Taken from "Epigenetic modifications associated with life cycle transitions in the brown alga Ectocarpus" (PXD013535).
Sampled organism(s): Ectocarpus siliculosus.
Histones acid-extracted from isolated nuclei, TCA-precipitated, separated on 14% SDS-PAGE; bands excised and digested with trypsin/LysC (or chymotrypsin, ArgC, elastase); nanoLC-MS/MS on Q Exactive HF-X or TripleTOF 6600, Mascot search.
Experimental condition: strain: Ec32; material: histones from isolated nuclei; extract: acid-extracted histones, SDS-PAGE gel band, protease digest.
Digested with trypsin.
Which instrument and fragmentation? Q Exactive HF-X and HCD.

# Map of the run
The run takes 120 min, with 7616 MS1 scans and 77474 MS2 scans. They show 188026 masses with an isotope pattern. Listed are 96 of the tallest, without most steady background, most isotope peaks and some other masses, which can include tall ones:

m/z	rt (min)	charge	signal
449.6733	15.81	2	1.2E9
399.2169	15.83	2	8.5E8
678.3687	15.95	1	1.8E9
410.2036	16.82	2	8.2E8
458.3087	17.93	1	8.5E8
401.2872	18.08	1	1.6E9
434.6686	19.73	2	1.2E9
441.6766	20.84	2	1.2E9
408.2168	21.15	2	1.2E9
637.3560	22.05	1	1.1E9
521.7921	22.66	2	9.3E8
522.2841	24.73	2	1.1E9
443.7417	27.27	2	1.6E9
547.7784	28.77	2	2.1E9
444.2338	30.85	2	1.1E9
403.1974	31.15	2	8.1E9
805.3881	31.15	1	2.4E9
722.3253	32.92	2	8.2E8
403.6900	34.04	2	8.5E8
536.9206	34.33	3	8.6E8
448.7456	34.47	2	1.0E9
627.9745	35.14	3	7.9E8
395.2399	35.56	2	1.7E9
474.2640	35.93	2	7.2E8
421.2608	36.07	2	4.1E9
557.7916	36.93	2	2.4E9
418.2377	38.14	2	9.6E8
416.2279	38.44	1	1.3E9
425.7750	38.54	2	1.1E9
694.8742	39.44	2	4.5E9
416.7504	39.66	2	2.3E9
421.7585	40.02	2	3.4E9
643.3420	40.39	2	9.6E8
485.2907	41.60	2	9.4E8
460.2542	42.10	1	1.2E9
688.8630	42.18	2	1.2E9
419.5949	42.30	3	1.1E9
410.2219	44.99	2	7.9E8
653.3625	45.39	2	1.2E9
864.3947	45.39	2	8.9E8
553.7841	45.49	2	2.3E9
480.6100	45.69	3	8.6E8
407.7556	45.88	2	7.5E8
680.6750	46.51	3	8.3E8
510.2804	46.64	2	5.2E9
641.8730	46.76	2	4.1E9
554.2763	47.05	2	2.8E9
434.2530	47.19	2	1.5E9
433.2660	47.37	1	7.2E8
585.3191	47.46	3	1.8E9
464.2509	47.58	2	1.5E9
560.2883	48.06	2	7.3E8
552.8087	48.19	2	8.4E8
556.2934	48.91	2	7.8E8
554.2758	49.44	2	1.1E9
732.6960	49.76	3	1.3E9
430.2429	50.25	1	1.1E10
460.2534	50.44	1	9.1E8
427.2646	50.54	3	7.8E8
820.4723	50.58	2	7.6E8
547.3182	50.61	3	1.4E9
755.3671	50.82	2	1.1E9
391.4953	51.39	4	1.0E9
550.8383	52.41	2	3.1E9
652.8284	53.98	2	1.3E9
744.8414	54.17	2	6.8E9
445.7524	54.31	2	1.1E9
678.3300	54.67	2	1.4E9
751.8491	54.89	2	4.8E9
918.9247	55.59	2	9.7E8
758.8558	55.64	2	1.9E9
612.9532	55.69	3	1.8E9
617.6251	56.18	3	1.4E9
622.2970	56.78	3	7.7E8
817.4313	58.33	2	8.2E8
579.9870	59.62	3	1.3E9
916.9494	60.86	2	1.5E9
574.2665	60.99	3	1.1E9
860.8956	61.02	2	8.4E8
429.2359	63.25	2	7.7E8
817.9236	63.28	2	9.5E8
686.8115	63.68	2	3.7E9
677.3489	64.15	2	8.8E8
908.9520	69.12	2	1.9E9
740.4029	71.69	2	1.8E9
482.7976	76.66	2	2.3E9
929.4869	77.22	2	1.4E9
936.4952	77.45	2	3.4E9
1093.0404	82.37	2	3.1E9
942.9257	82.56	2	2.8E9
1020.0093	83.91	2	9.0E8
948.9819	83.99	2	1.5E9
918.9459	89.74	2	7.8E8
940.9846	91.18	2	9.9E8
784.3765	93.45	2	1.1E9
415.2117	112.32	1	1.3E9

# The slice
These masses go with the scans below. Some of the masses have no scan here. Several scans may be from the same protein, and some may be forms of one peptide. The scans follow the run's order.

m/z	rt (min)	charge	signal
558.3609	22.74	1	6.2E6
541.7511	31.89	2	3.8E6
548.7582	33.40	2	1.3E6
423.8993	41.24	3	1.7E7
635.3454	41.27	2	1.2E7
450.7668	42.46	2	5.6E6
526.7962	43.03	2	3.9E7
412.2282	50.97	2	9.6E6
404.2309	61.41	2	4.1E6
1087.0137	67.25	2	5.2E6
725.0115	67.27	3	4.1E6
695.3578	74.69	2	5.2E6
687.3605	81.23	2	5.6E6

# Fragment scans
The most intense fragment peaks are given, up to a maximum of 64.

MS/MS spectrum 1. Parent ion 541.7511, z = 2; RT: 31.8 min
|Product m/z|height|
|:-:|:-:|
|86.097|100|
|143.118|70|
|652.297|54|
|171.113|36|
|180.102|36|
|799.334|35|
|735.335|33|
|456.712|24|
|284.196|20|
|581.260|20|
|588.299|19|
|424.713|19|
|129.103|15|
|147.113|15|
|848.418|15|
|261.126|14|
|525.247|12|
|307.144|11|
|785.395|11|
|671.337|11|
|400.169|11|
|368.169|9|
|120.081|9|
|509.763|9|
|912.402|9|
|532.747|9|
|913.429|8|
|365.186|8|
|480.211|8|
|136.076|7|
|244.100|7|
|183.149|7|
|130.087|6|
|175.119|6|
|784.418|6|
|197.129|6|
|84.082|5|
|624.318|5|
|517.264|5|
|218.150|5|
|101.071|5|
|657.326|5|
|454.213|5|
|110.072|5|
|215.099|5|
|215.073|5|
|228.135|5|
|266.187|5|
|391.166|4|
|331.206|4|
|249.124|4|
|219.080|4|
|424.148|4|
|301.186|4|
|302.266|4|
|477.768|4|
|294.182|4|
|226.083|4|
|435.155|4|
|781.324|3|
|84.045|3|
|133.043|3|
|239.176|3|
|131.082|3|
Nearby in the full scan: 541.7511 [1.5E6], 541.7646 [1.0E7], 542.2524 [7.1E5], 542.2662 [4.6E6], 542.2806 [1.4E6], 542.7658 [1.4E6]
Marked peaks:
147.113,y1 +K
307.144,y2 +C[+57.0215]
454.213,y3 +F
525.247,y4 +A
624.318,y5 +V
129.103,y1-H2O
130.087,y1-NH3
226.083,b2-NH3
101.071,a1
532.747,parent-H2O++
84.045,imm. Q-NH3
84.082,imm. K-NH3
120.081,imm. F
133.043,imm. C(cam)
Match: QNDTVAFC[+57.0215]K
Confidence in the match: 90%
From: Ferredoxin--nitrite reductase, chloroplastic (Esi_0003_0129, D7FVZ4)
Looks chimeric with: GIIM[+15.9949]ATDM[+15.9949]AK (2+, m/z 541.76): b2 171.113, y2 218.150, b3 284.196, y3 365.186, y4 480.211, y5 581.260, y6 652.297, y7 799.334

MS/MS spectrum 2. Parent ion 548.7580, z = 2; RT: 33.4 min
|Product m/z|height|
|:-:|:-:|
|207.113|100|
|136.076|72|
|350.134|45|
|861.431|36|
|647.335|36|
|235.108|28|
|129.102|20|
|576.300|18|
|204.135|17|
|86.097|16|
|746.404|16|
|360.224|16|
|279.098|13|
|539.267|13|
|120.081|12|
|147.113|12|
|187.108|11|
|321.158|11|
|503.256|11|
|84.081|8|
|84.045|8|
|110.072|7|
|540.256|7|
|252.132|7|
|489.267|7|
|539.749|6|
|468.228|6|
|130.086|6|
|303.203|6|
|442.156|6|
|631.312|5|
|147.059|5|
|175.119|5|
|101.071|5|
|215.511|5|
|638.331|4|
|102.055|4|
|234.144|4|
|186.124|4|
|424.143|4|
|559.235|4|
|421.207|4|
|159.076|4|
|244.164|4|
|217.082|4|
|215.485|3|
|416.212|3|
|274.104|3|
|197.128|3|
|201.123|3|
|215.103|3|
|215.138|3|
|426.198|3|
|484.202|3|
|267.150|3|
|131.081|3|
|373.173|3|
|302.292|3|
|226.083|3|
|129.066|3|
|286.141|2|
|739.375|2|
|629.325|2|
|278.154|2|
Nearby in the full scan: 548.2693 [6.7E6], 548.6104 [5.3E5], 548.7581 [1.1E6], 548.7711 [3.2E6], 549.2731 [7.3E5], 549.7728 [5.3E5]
Marked peaks:
147.113,y1 +K
321.158,y2 +C[+71.0371]
468.228,y3 +F
539.267,y4 +A
638.331,y5 +V
739.375,y6 +T
129.102,y1-H2O
130.086,y1-NH3
226.083,b2-NH3
442.156,b4-NH3
101.071,a1
539.749,parent-H2O++
84.045,imm. Q-NH3
84.081,imm. K-NH3
120.081,imm. F
Match: QNDTVAFC[+71.0371]K
Confidence in the match: 40%
From: Ferredoxin--nitrite reductase, chloroplastic (Esi_0003_0129, D7FVZ4), if the peptide is right

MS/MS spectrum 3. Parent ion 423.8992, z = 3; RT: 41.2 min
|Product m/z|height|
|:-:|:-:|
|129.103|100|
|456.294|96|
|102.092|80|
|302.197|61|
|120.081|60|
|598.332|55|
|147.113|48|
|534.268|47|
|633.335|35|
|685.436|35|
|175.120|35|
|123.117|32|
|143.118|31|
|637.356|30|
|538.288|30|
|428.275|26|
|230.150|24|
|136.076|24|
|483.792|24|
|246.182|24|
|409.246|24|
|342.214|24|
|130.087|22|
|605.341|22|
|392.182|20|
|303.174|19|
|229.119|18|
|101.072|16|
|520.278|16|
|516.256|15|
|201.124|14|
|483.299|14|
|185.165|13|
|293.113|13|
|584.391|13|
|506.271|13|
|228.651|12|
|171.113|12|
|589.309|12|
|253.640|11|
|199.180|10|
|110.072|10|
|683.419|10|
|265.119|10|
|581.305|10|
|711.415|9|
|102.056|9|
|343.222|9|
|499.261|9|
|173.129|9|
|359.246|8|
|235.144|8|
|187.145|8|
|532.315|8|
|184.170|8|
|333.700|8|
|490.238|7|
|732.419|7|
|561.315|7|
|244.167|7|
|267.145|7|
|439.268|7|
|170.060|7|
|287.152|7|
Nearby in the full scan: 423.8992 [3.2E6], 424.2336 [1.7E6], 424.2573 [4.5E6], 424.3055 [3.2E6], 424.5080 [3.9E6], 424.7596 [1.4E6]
Marked peaks:
147.113,y1 +K
246.182,y2 +V
409.246,y3 +Y
538.288,y4 +E
637.356,y5 +V
534.268,b4
633.335,b5 +V
129.103,y1-H2O
130.087,y1-NH3
520.278,y4-H2O
287.152,b2-NH3
516.256,b4-H2O
506.271,a4
605.341,a5
392.182,int. VEY
102.056,imm. E
120.081,imm. F
136.076,imm. Y
Match: FRETVVEYVK
Confidence in the match: 99%
From: Ferredoxin--nitrite reductase, chloroplastic (Esi_0003_0129, D7FVZ4)
Looks chimeric with: VLRDNIQGITKPAIR (4+, m/z 424.26): y1 175.120, y4 456.294, y5 584.391, b5 598.332, y6 685.436, b6 711.415

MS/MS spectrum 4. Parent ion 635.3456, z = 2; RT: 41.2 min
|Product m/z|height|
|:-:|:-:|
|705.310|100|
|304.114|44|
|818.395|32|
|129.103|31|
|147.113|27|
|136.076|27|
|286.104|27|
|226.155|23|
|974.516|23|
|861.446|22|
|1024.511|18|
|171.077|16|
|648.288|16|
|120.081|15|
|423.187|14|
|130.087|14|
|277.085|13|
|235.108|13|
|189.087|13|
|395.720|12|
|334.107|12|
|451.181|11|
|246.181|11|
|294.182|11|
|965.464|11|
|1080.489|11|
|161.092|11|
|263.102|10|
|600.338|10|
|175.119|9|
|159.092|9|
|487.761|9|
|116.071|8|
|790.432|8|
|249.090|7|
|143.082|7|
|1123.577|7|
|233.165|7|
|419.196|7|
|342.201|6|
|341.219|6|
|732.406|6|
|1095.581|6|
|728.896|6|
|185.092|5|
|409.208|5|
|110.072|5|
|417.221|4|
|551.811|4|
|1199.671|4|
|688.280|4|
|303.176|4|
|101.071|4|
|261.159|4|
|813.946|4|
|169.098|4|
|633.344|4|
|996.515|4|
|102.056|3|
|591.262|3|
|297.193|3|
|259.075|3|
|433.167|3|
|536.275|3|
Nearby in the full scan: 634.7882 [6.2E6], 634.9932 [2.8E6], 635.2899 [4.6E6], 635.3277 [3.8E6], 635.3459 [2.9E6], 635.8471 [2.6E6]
Marked peaks:
147.113,y1 +K
246.181,y2 +V
732.406,b6
861.446,b7 +E
1024.511,b8 +Y
1123.577,b9 +V
129.103,y1-H2O
130.087,y1-NH3
996.515,a8
1095.581,a9
102.056,imm. E
120.081,imm. F
136.076,imm. Y
Match: FRETVVEYVK
Confidence in the match: 98%
From: Ferredoxin--nitrite reductase, chloroplastic (Esi_0003_0129, D7FVZ4)
Looks chimeric with: M[+15.9949]EGIWAPKPSPGPHLNR (3+, m/z 634.99): y1 175.119, b2 277.085, b3 334.107, y7 790.432, y9 974.516, y11 1199.671

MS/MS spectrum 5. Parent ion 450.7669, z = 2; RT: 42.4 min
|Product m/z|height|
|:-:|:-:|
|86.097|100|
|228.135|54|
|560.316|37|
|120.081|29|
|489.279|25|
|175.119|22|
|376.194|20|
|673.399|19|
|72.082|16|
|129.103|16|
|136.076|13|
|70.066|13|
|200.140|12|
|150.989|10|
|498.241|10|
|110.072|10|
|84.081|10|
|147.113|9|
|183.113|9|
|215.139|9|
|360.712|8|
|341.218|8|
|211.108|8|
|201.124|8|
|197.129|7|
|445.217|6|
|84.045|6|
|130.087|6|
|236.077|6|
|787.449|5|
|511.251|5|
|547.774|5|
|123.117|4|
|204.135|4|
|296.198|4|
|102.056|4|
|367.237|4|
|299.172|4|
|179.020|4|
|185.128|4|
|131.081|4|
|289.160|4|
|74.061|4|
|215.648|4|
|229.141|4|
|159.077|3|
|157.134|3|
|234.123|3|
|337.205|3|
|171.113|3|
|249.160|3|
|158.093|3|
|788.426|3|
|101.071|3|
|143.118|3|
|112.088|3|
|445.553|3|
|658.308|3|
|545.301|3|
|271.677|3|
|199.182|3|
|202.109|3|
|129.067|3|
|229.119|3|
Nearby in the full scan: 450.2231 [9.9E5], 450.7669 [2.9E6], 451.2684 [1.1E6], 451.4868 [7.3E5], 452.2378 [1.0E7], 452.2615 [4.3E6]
Marked peaks:
175.119,y1 +R
289.160,y3 +GG
376.194,y4 +S
489.279,y5 +I
560.316,y6 +A
673.399,y7 +I
337.205,y7++
787.449,y8 +N
228.135,b2 +IN
341.218,b3 +I
158.093,y1-NH3
211.108,b2-NH3
200.140,a2
157.134,int. IA-CO
183.113,int. IS-H2O
185.128,int. IA
201.124,int. IS
299.172,int. NIA
86.097,imm. L/I
112.088,imm. R-NH3
Match: INIAISGGR
Confidence in the match: 99%
From: Ferredoxin--nitrite reductase, chloroplastic (Esi_0003_0129, D7FVZ4)

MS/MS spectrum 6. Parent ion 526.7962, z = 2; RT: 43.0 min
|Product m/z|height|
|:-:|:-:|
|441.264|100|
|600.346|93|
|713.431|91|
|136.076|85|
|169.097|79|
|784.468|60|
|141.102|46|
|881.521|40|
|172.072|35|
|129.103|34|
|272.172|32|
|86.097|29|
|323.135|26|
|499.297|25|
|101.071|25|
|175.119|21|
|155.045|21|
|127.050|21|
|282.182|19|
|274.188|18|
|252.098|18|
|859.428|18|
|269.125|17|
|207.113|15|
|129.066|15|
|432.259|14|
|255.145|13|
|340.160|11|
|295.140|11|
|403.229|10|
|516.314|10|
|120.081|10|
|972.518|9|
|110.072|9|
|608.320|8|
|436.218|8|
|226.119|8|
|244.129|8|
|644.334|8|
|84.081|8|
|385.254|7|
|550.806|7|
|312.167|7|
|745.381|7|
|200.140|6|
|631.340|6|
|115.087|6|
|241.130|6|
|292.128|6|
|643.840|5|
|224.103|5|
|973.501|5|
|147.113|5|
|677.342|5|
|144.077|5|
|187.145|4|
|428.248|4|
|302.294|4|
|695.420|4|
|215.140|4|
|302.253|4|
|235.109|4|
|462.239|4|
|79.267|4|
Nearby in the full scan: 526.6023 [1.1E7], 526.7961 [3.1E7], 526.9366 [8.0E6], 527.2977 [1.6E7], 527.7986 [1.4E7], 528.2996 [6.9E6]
Marked peaks:
175.119,y1 +R
272.172,y2 +P
385.254,y3 +L
499.297,y4 +N
600.346,y5 +T
713.431,y6 +L
784.468,y7 +A
881.521,y8 +P
441.264,y8++
172.072,b2 +GN
269.125,b3 +P
340.160,b4 +A
255.145,y2-NH3
695.420,y6-H2O
432.259,y8-H2O++
155.045,b2-NH3
252.098,b3-NH3
323.135,b4-NH3
436.218,b5-NH3
144.077,a2
241.130,a3
312.167,a4
141.102,int. PA-CO
169.097,int. PA
187.145,int. LT-CO
215.140,int. LT
282.182,int. PAL
86.097,imm. L/I
Match: GNPALTNLPR
Confidence in the match: 99%
From: Ferredoxin--nitrite reductase, chloroplastic (Esi_0003_0129, D7FVZ4)
Looks chimeric with: GAYADKLNNDLEVR (3+, m/z 526.60): b2 129.066, y2 274.188, b3 292.128, y3 403.229, y4 516.314, y5 631.340, y6 745.381, y7 859.428

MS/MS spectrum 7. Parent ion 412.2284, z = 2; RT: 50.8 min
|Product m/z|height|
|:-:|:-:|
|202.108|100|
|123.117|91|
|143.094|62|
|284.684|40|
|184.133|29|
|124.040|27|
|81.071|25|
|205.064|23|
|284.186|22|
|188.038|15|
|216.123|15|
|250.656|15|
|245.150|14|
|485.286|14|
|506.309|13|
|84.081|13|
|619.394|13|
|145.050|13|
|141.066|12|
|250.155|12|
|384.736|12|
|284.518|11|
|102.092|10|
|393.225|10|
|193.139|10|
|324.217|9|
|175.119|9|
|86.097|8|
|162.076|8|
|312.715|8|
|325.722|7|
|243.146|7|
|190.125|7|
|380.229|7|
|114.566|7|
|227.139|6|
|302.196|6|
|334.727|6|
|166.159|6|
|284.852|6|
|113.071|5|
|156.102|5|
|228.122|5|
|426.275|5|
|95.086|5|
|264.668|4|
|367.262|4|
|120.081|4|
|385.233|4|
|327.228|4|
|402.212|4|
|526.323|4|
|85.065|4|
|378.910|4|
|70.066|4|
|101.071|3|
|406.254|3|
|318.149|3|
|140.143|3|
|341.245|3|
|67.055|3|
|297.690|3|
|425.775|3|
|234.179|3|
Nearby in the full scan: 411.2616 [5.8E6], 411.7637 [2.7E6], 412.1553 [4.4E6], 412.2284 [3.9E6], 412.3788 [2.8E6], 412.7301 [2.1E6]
Marked peaks:
175.119,y1 +R
393.225,y3 +AF
506.309,y4 +L
619.394,y5 +L
205.064,b2 +GM[+15.9949]
318.149,b3 +L
141.066,b2-CH4SO
380.229,parent-CH4SO++
86.097,imm. L/I
120.081,imm. F
Match: GM[+15.9949]LLAFR
Confidence in the match: 90%
From: Ferredoxin--nitrite reductase, chloroplastic (Esi_0003_0129, D7FVZ4)

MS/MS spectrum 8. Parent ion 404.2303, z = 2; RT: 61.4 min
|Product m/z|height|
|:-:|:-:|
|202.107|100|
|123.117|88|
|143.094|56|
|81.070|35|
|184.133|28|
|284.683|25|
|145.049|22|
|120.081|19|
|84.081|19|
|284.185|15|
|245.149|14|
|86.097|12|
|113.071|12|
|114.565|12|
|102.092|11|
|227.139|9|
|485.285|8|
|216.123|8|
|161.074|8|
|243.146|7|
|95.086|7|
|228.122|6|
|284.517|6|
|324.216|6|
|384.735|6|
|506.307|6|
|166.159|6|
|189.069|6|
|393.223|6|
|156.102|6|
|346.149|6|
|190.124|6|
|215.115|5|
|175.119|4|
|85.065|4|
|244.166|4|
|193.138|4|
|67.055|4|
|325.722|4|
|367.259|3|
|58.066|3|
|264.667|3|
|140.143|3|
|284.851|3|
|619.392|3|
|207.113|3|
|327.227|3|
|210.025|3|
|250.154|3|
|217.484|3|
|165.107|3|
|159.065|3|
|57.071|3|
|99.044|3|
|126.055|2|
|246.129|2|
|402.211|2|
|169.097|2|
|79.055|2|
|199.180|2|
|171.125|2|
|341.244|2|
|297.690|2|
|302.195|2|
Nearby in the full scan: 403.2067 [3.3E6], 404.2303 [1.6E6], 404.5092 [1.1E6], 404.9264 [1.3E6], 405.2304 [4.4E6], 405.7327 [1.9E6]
Against scan 7, the neutral mass is about 16.00 Da lighter. The peaks in common include scan 7's y1, y3, y4 and y5. Shifted by that mass: scan 7's b2 to 189.069.
Marked peaks:
175.119,y1 +R
393.223,y3 +AF
506.307,y4 +L
619.392,y5 +L
189.069,b2 +GM
161.074,a2
86.097,imm. L/I
120.081,imm. F
Match: GMLLAFR
Confidence in the match: 90%
From: Ferredoxin--nitrite reductase, chloroplastic (Esi_0003_0129, D7FVZ4)

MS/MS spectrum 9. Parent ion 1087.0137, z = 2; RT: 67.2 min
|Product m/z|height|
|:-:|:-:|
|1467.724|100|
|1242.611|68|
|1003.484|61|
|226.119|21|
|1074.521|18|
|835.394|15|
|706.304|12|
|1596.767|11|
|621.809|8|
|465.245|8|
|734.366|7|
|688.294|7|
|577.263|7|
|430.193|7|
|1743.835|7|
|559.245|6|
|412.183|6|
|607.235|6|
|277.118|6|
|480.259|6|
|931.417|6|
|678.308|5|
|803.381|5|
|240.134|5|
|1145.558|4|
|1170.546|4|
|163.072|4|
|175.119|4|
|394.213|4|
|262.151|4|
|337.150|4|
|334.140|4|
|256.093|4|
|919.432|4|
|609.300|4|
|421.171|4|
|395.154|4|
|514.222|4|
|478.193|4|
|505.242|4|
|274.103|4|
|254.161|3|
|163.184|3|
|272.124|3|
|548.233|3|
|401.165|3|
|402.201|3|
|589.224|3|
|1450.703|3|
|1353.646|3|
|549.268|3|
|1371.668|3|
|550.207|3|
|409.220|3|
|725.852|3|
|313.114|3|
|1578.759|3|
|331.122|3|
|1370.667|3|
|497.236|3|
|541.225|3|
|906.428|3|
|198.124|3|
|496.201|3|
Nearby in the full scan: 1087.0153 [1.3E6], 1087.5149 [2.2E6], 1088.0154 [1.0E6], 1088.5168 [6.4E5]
Marked peaks:
175.119,y1 +R
262.151,y2 +S
409.220,y3 +F
480.259,y4 +A
609.300,y5 +E
835.394,y7 +PE
906.428,y8 +A
1003.484,y9 +P
1074.521,y10 +A
1145.558,y11 +A
1242.611,y12 +P
621.809,y12++
1370.667,y13 +Q
1467.724,y14 +P
734.366,y14++
1596.767,y15 +E
1743.835,y16 +F
272.124,b3 +GVD
430.193,b5 +SA
577.263,b6 +F
706.304,b7 +E
931.417,b9 +PQ
1170.546,b12 +PAA
1353.646,y13-NH3
1450.703,y14-NH3
725.852,y14-NH3++
1578.759,y15-H2O
412.183,b5-H2O
688.294,b7-H2O
402.201,a5
549.268,a6
678.308,a7
198.124,int. PQ-CO
226.119,int. PQ
240.134,int. PAA
256.093,int. DSA-H2O
274.103,int. DSA
277.118,int. FE
421.171,int. DSAF
465.245,int. PQPAA
1371.668,y13 isotope
Match: GVDSAFEPQPAAPAPEEAFSR
Confidence in the match: 99%
From: Ferredoxin--nitrite reductase, chloroplastic (Esi_0003_0129, D7FVZ4)

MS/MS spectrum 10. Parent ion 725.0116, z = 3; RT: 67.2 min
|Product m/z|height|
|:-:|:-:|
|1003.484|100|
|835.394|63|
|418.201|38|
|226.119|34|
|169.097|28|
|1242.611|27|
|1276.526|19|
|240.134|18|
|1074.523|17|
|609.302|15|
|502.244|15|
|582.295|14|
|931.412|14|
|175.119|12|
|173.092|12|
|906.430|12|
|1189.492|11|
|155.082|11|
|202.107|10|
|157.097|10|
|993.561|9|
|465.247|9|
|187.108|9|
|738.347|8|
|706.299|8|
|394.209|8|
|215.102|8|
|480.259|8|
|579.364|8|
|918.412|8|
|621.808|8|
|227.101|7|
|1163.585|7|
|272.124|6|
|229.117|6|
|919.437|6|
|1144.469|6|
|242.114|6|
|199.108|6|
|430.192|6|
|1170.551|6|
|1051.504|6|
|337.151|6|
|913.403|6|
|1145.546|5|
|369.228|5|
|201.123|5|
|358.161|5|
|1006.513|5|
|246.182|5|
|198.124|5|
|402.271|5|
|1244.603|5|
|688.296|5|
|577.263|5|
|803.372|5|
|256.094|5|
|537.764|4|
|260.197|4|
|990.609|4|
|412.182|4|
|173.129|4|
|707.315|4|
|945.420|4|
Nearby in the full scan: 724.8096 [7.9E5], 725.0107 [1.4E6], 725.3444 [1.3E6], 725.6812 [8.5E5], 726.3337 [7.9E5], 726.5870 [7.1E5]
The same neutral mass as scan 9, in a different charge state and at about the same time. The peaks in common include that scan's y5, y7, y8, y9, y10, y11, y12 and y12++.
Marked peaks:
175.119,y1 +R
480.259,y4 +AFS
609.302,y5 +E
738.347,y6 +E
835.394,y7 +P
418.201,y7++
906.430,y8 +A
1003.484,y9 +P
502.244,y9++
1074.523,y10 +A
537.764,y10++
1145.546,y11 +A
1242.611,y12 +P
621.808,y12++
157.097,b2 +GV
272.124,b3 +D
430.192,b5 +SA
577.263,b6 +F
706.299,b7 +E
931.412,b9 +PQ
1170.551,b12 +PAA
412.182,b5-H2O
688.296,b7-H2O
913.403,b9-H2O
169.097,int. PA
187.108,int. VD-CO
198.124,int. PQ-CO
199.108,int. EP-CO
215.102,int. VD
226.119,int. PQ
227.101,int. EP
240.134,int. PAA
394.209,int. PQPA
465.247,int. PQPAA
Match: GVDSAFEPQPAAPAPEEAFSR
Confidence in the match: 99%
From: Ferredoxin--nitrite reductase, chloroplastic (Esi_0003_0129, D7FVZ4)

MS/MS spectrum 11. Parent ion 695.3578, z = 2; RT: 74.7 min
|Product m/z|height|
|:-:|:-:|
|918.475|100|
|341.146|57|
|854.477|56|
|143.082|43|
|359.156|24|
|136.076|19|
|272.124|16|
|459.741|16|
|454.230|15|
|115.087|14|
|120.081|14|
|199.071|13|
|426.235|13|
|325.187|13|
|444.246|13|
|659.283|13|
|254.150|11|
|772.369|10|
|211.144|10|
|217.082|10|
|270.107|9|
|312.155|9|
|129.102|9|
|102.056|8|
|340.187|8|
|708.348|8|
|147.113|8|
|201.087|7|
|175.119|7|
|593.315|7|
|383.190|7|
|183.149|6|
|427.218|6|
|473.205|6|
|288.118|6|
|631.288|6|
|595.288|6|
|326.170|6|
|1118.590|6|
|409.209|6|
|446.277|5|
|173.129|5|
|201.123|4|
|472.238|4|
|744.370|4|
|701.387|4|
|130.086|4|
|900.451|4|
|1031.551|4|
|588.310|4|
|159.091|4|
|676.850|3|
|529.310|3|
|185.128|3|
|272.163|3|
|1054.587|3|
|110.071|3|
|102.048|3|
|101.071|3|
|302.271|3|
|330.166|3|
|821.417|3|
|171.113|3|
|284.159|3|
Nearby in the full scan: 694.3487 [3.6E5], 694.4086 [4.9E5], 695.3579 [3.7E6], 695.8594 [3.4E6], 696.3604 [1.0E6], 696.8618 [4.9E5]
Marked peaks:
147.113,y1 +K
446.277,y3 +WI
593.315,y4 +M[+15.9949]
821.417,y6 +LD
918.475,y7 +P
459.741,y7++
1031.551,y8 +I
1118.590,y9 +S
143.082,b2 +AA
272.124,b3 +E
359.156,b4 +S
472.238,b5 +I
129.102,y1-H2O
130.086,y1-NH3
529.310,y4-CH4SO
854.477,y7-CH4SO
1054.587,y9-CH4SO
341.146,b4-H2O
454.230,b5-H2O
115.087,a2
444.246,a5
173.129,int. SI-CO
183.149,int. IP-CO
199.071,int. ES-H2O
201.087,int. AE
201.123,int. SI
211.144,int. IP
217.082,int. ES
270.107,int. AES-H2O
288.118,int. AES
312.155,int. ESI-H2O
326.170,int. PLD
330.166,int. ESI
427.218,int. ESIP
473.205,int. PLDM[+15.9949]
659.283,int. PLDM[+15.9949]W
772.369,int. PLDM[+15.9949]WI
102.056,imm. E
159.091,imm. W
Match: AAESIPLDM[+15.9949]WIK
Confidence in the match: 99%
From: Ferredoxin--nitrite reductase, chloroplastic (Esi_0003_0129, D7FVZ4)

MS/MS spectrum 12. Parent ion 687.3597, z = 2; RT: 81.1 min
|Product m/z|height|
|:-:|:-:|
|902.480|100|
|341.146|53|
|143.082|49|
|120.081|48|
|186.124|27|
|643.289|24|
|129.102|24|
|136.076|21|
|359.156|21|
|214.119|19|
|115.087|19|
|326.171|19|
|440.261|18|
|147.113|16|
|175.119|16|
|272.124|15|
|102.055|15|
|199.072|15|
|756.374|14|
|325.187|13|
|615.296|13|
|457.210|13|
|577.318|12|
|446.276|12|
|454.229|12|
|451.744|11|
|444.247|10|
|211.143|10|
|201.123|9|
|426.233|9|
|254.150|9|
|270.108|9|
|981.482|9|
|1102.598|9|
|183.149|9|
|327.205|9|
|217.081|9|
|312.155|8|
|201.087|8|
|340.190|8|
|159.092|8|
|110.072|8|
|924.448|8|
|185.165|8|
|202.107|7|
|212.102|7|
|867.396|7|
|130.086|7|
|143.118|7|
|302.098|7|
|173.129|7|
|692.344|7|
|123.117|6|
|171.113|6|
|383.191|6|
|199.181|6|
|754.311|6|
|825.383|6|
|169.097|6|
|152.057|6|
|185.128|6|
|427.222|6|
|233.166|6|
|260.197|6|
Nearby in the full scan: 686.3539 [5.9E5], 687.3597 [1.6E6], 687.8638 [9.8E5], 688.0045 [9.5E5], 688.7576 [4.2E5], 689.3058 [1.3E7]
Relative to scan 11, this peptide measures about 16.00 Da lighter. Shared peaks include scan 11's b2, b3, b4, y1 and y3. Shifted by that mass, divided by the ion's charge: scan 11's y4 to 577.318, y7 to 902.480, y7++ to 451.744, y9 to 1102.598.
Marked peaks:
147.113,y1 +K
260.197,y2 +I
446.276,y3 +W
577.318,y4 +M
692.344,y5 +D
902.480,y7 +PL
451.744,y7++
1102.598,y9 +SI
143.082,b2 +AA
272.124,b3 +E
359.156,b4 +S
129.102,y1-H2O
130.086,y1-NH3
341.146,b4-H2O
454.229,b5-H2O
115.087,a2
326.171,int. PLD
427.222,int. ESIP
457.210,int. PLDM
643.289,int. PLDMW
756.374,int. PLDMWI
102.055,imm. E
159.092,imm. W
Match: AAESIPLDMWIK
Confidence in the match: 99%
From: Ferredoxin--nitrite reductase, chloroplastic (Esi_0003_0129, D7FVZ4)

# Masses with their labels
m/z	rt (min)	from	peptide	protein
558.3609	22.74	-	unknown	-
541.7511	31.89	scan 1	QNDTVAFC[+57.0215]K	Ferredoxin--nitrite reductase, chloroplastic (D7FVZ4)
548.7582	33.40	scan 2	QNDTVAFC[+71.0371]K (only a guess)	Ferredoxin--nitrite reductase, chloroplastic (D7FVZ4), if the peptide is right
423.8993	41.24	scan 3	FRETVVEYVK	Ferredoxin--nitrite reductase, chloroplastic (D7FVZ4)
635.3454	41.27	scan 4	FRETVVEYVK	Ferredoxin--nitrite reductase, chloroplastic (D7FVZ4)
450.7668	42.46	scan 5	INIAISGGR	Ferredoxin--nitrite reductase, chloroplastic (D7FVZ4)
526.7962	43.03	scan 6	GNPALTNLPR	Ferredoxin--nitrite reductase, chloroplastic (D7FVZ4)
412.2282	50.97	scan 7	GM[+15.9949]LLAFR	Ferredoxin--nitrite reductase, chloroplastic (D7FVZ4)
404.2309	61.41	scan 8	GMLLAFR	Ferredoxin--nitrite reductase, chloroplastic (D7FVZ4)
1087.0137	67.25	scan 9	GVDSAFEPQPAAPAPEEAFSR	Ferredoxin--nitrite reductase, chloroplastic (D7FVZ4)
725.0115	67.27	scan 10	GVDSAFEPQPAAPAPEEAFSR	Ferredoxin--nitrite reductase, chloroplastic (D7FVZ4)
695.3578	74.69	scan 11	AAESIPLDM[+15.9949]WIK	Ferredoxin--nitrite reductase, chloroplastic (D7FVZ4)
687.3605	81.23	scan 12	AAESIPLDMWIK	Ferredoxin--nitrite reductase, chloroplastic (D7FVZ4)

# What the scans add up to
- Scans 1, 3, 4, 5, 6, 7, 8, 9, 10, 11 and 12: 7 peptides of Ferredoxin--nitrite reductase, chloroplastic (Esi_0003_0129, D7FVZ4). These scans cover residues 292-301, 303-311, 350-377 and 402-432 of its 645 residues. Scan 2 may belong here too.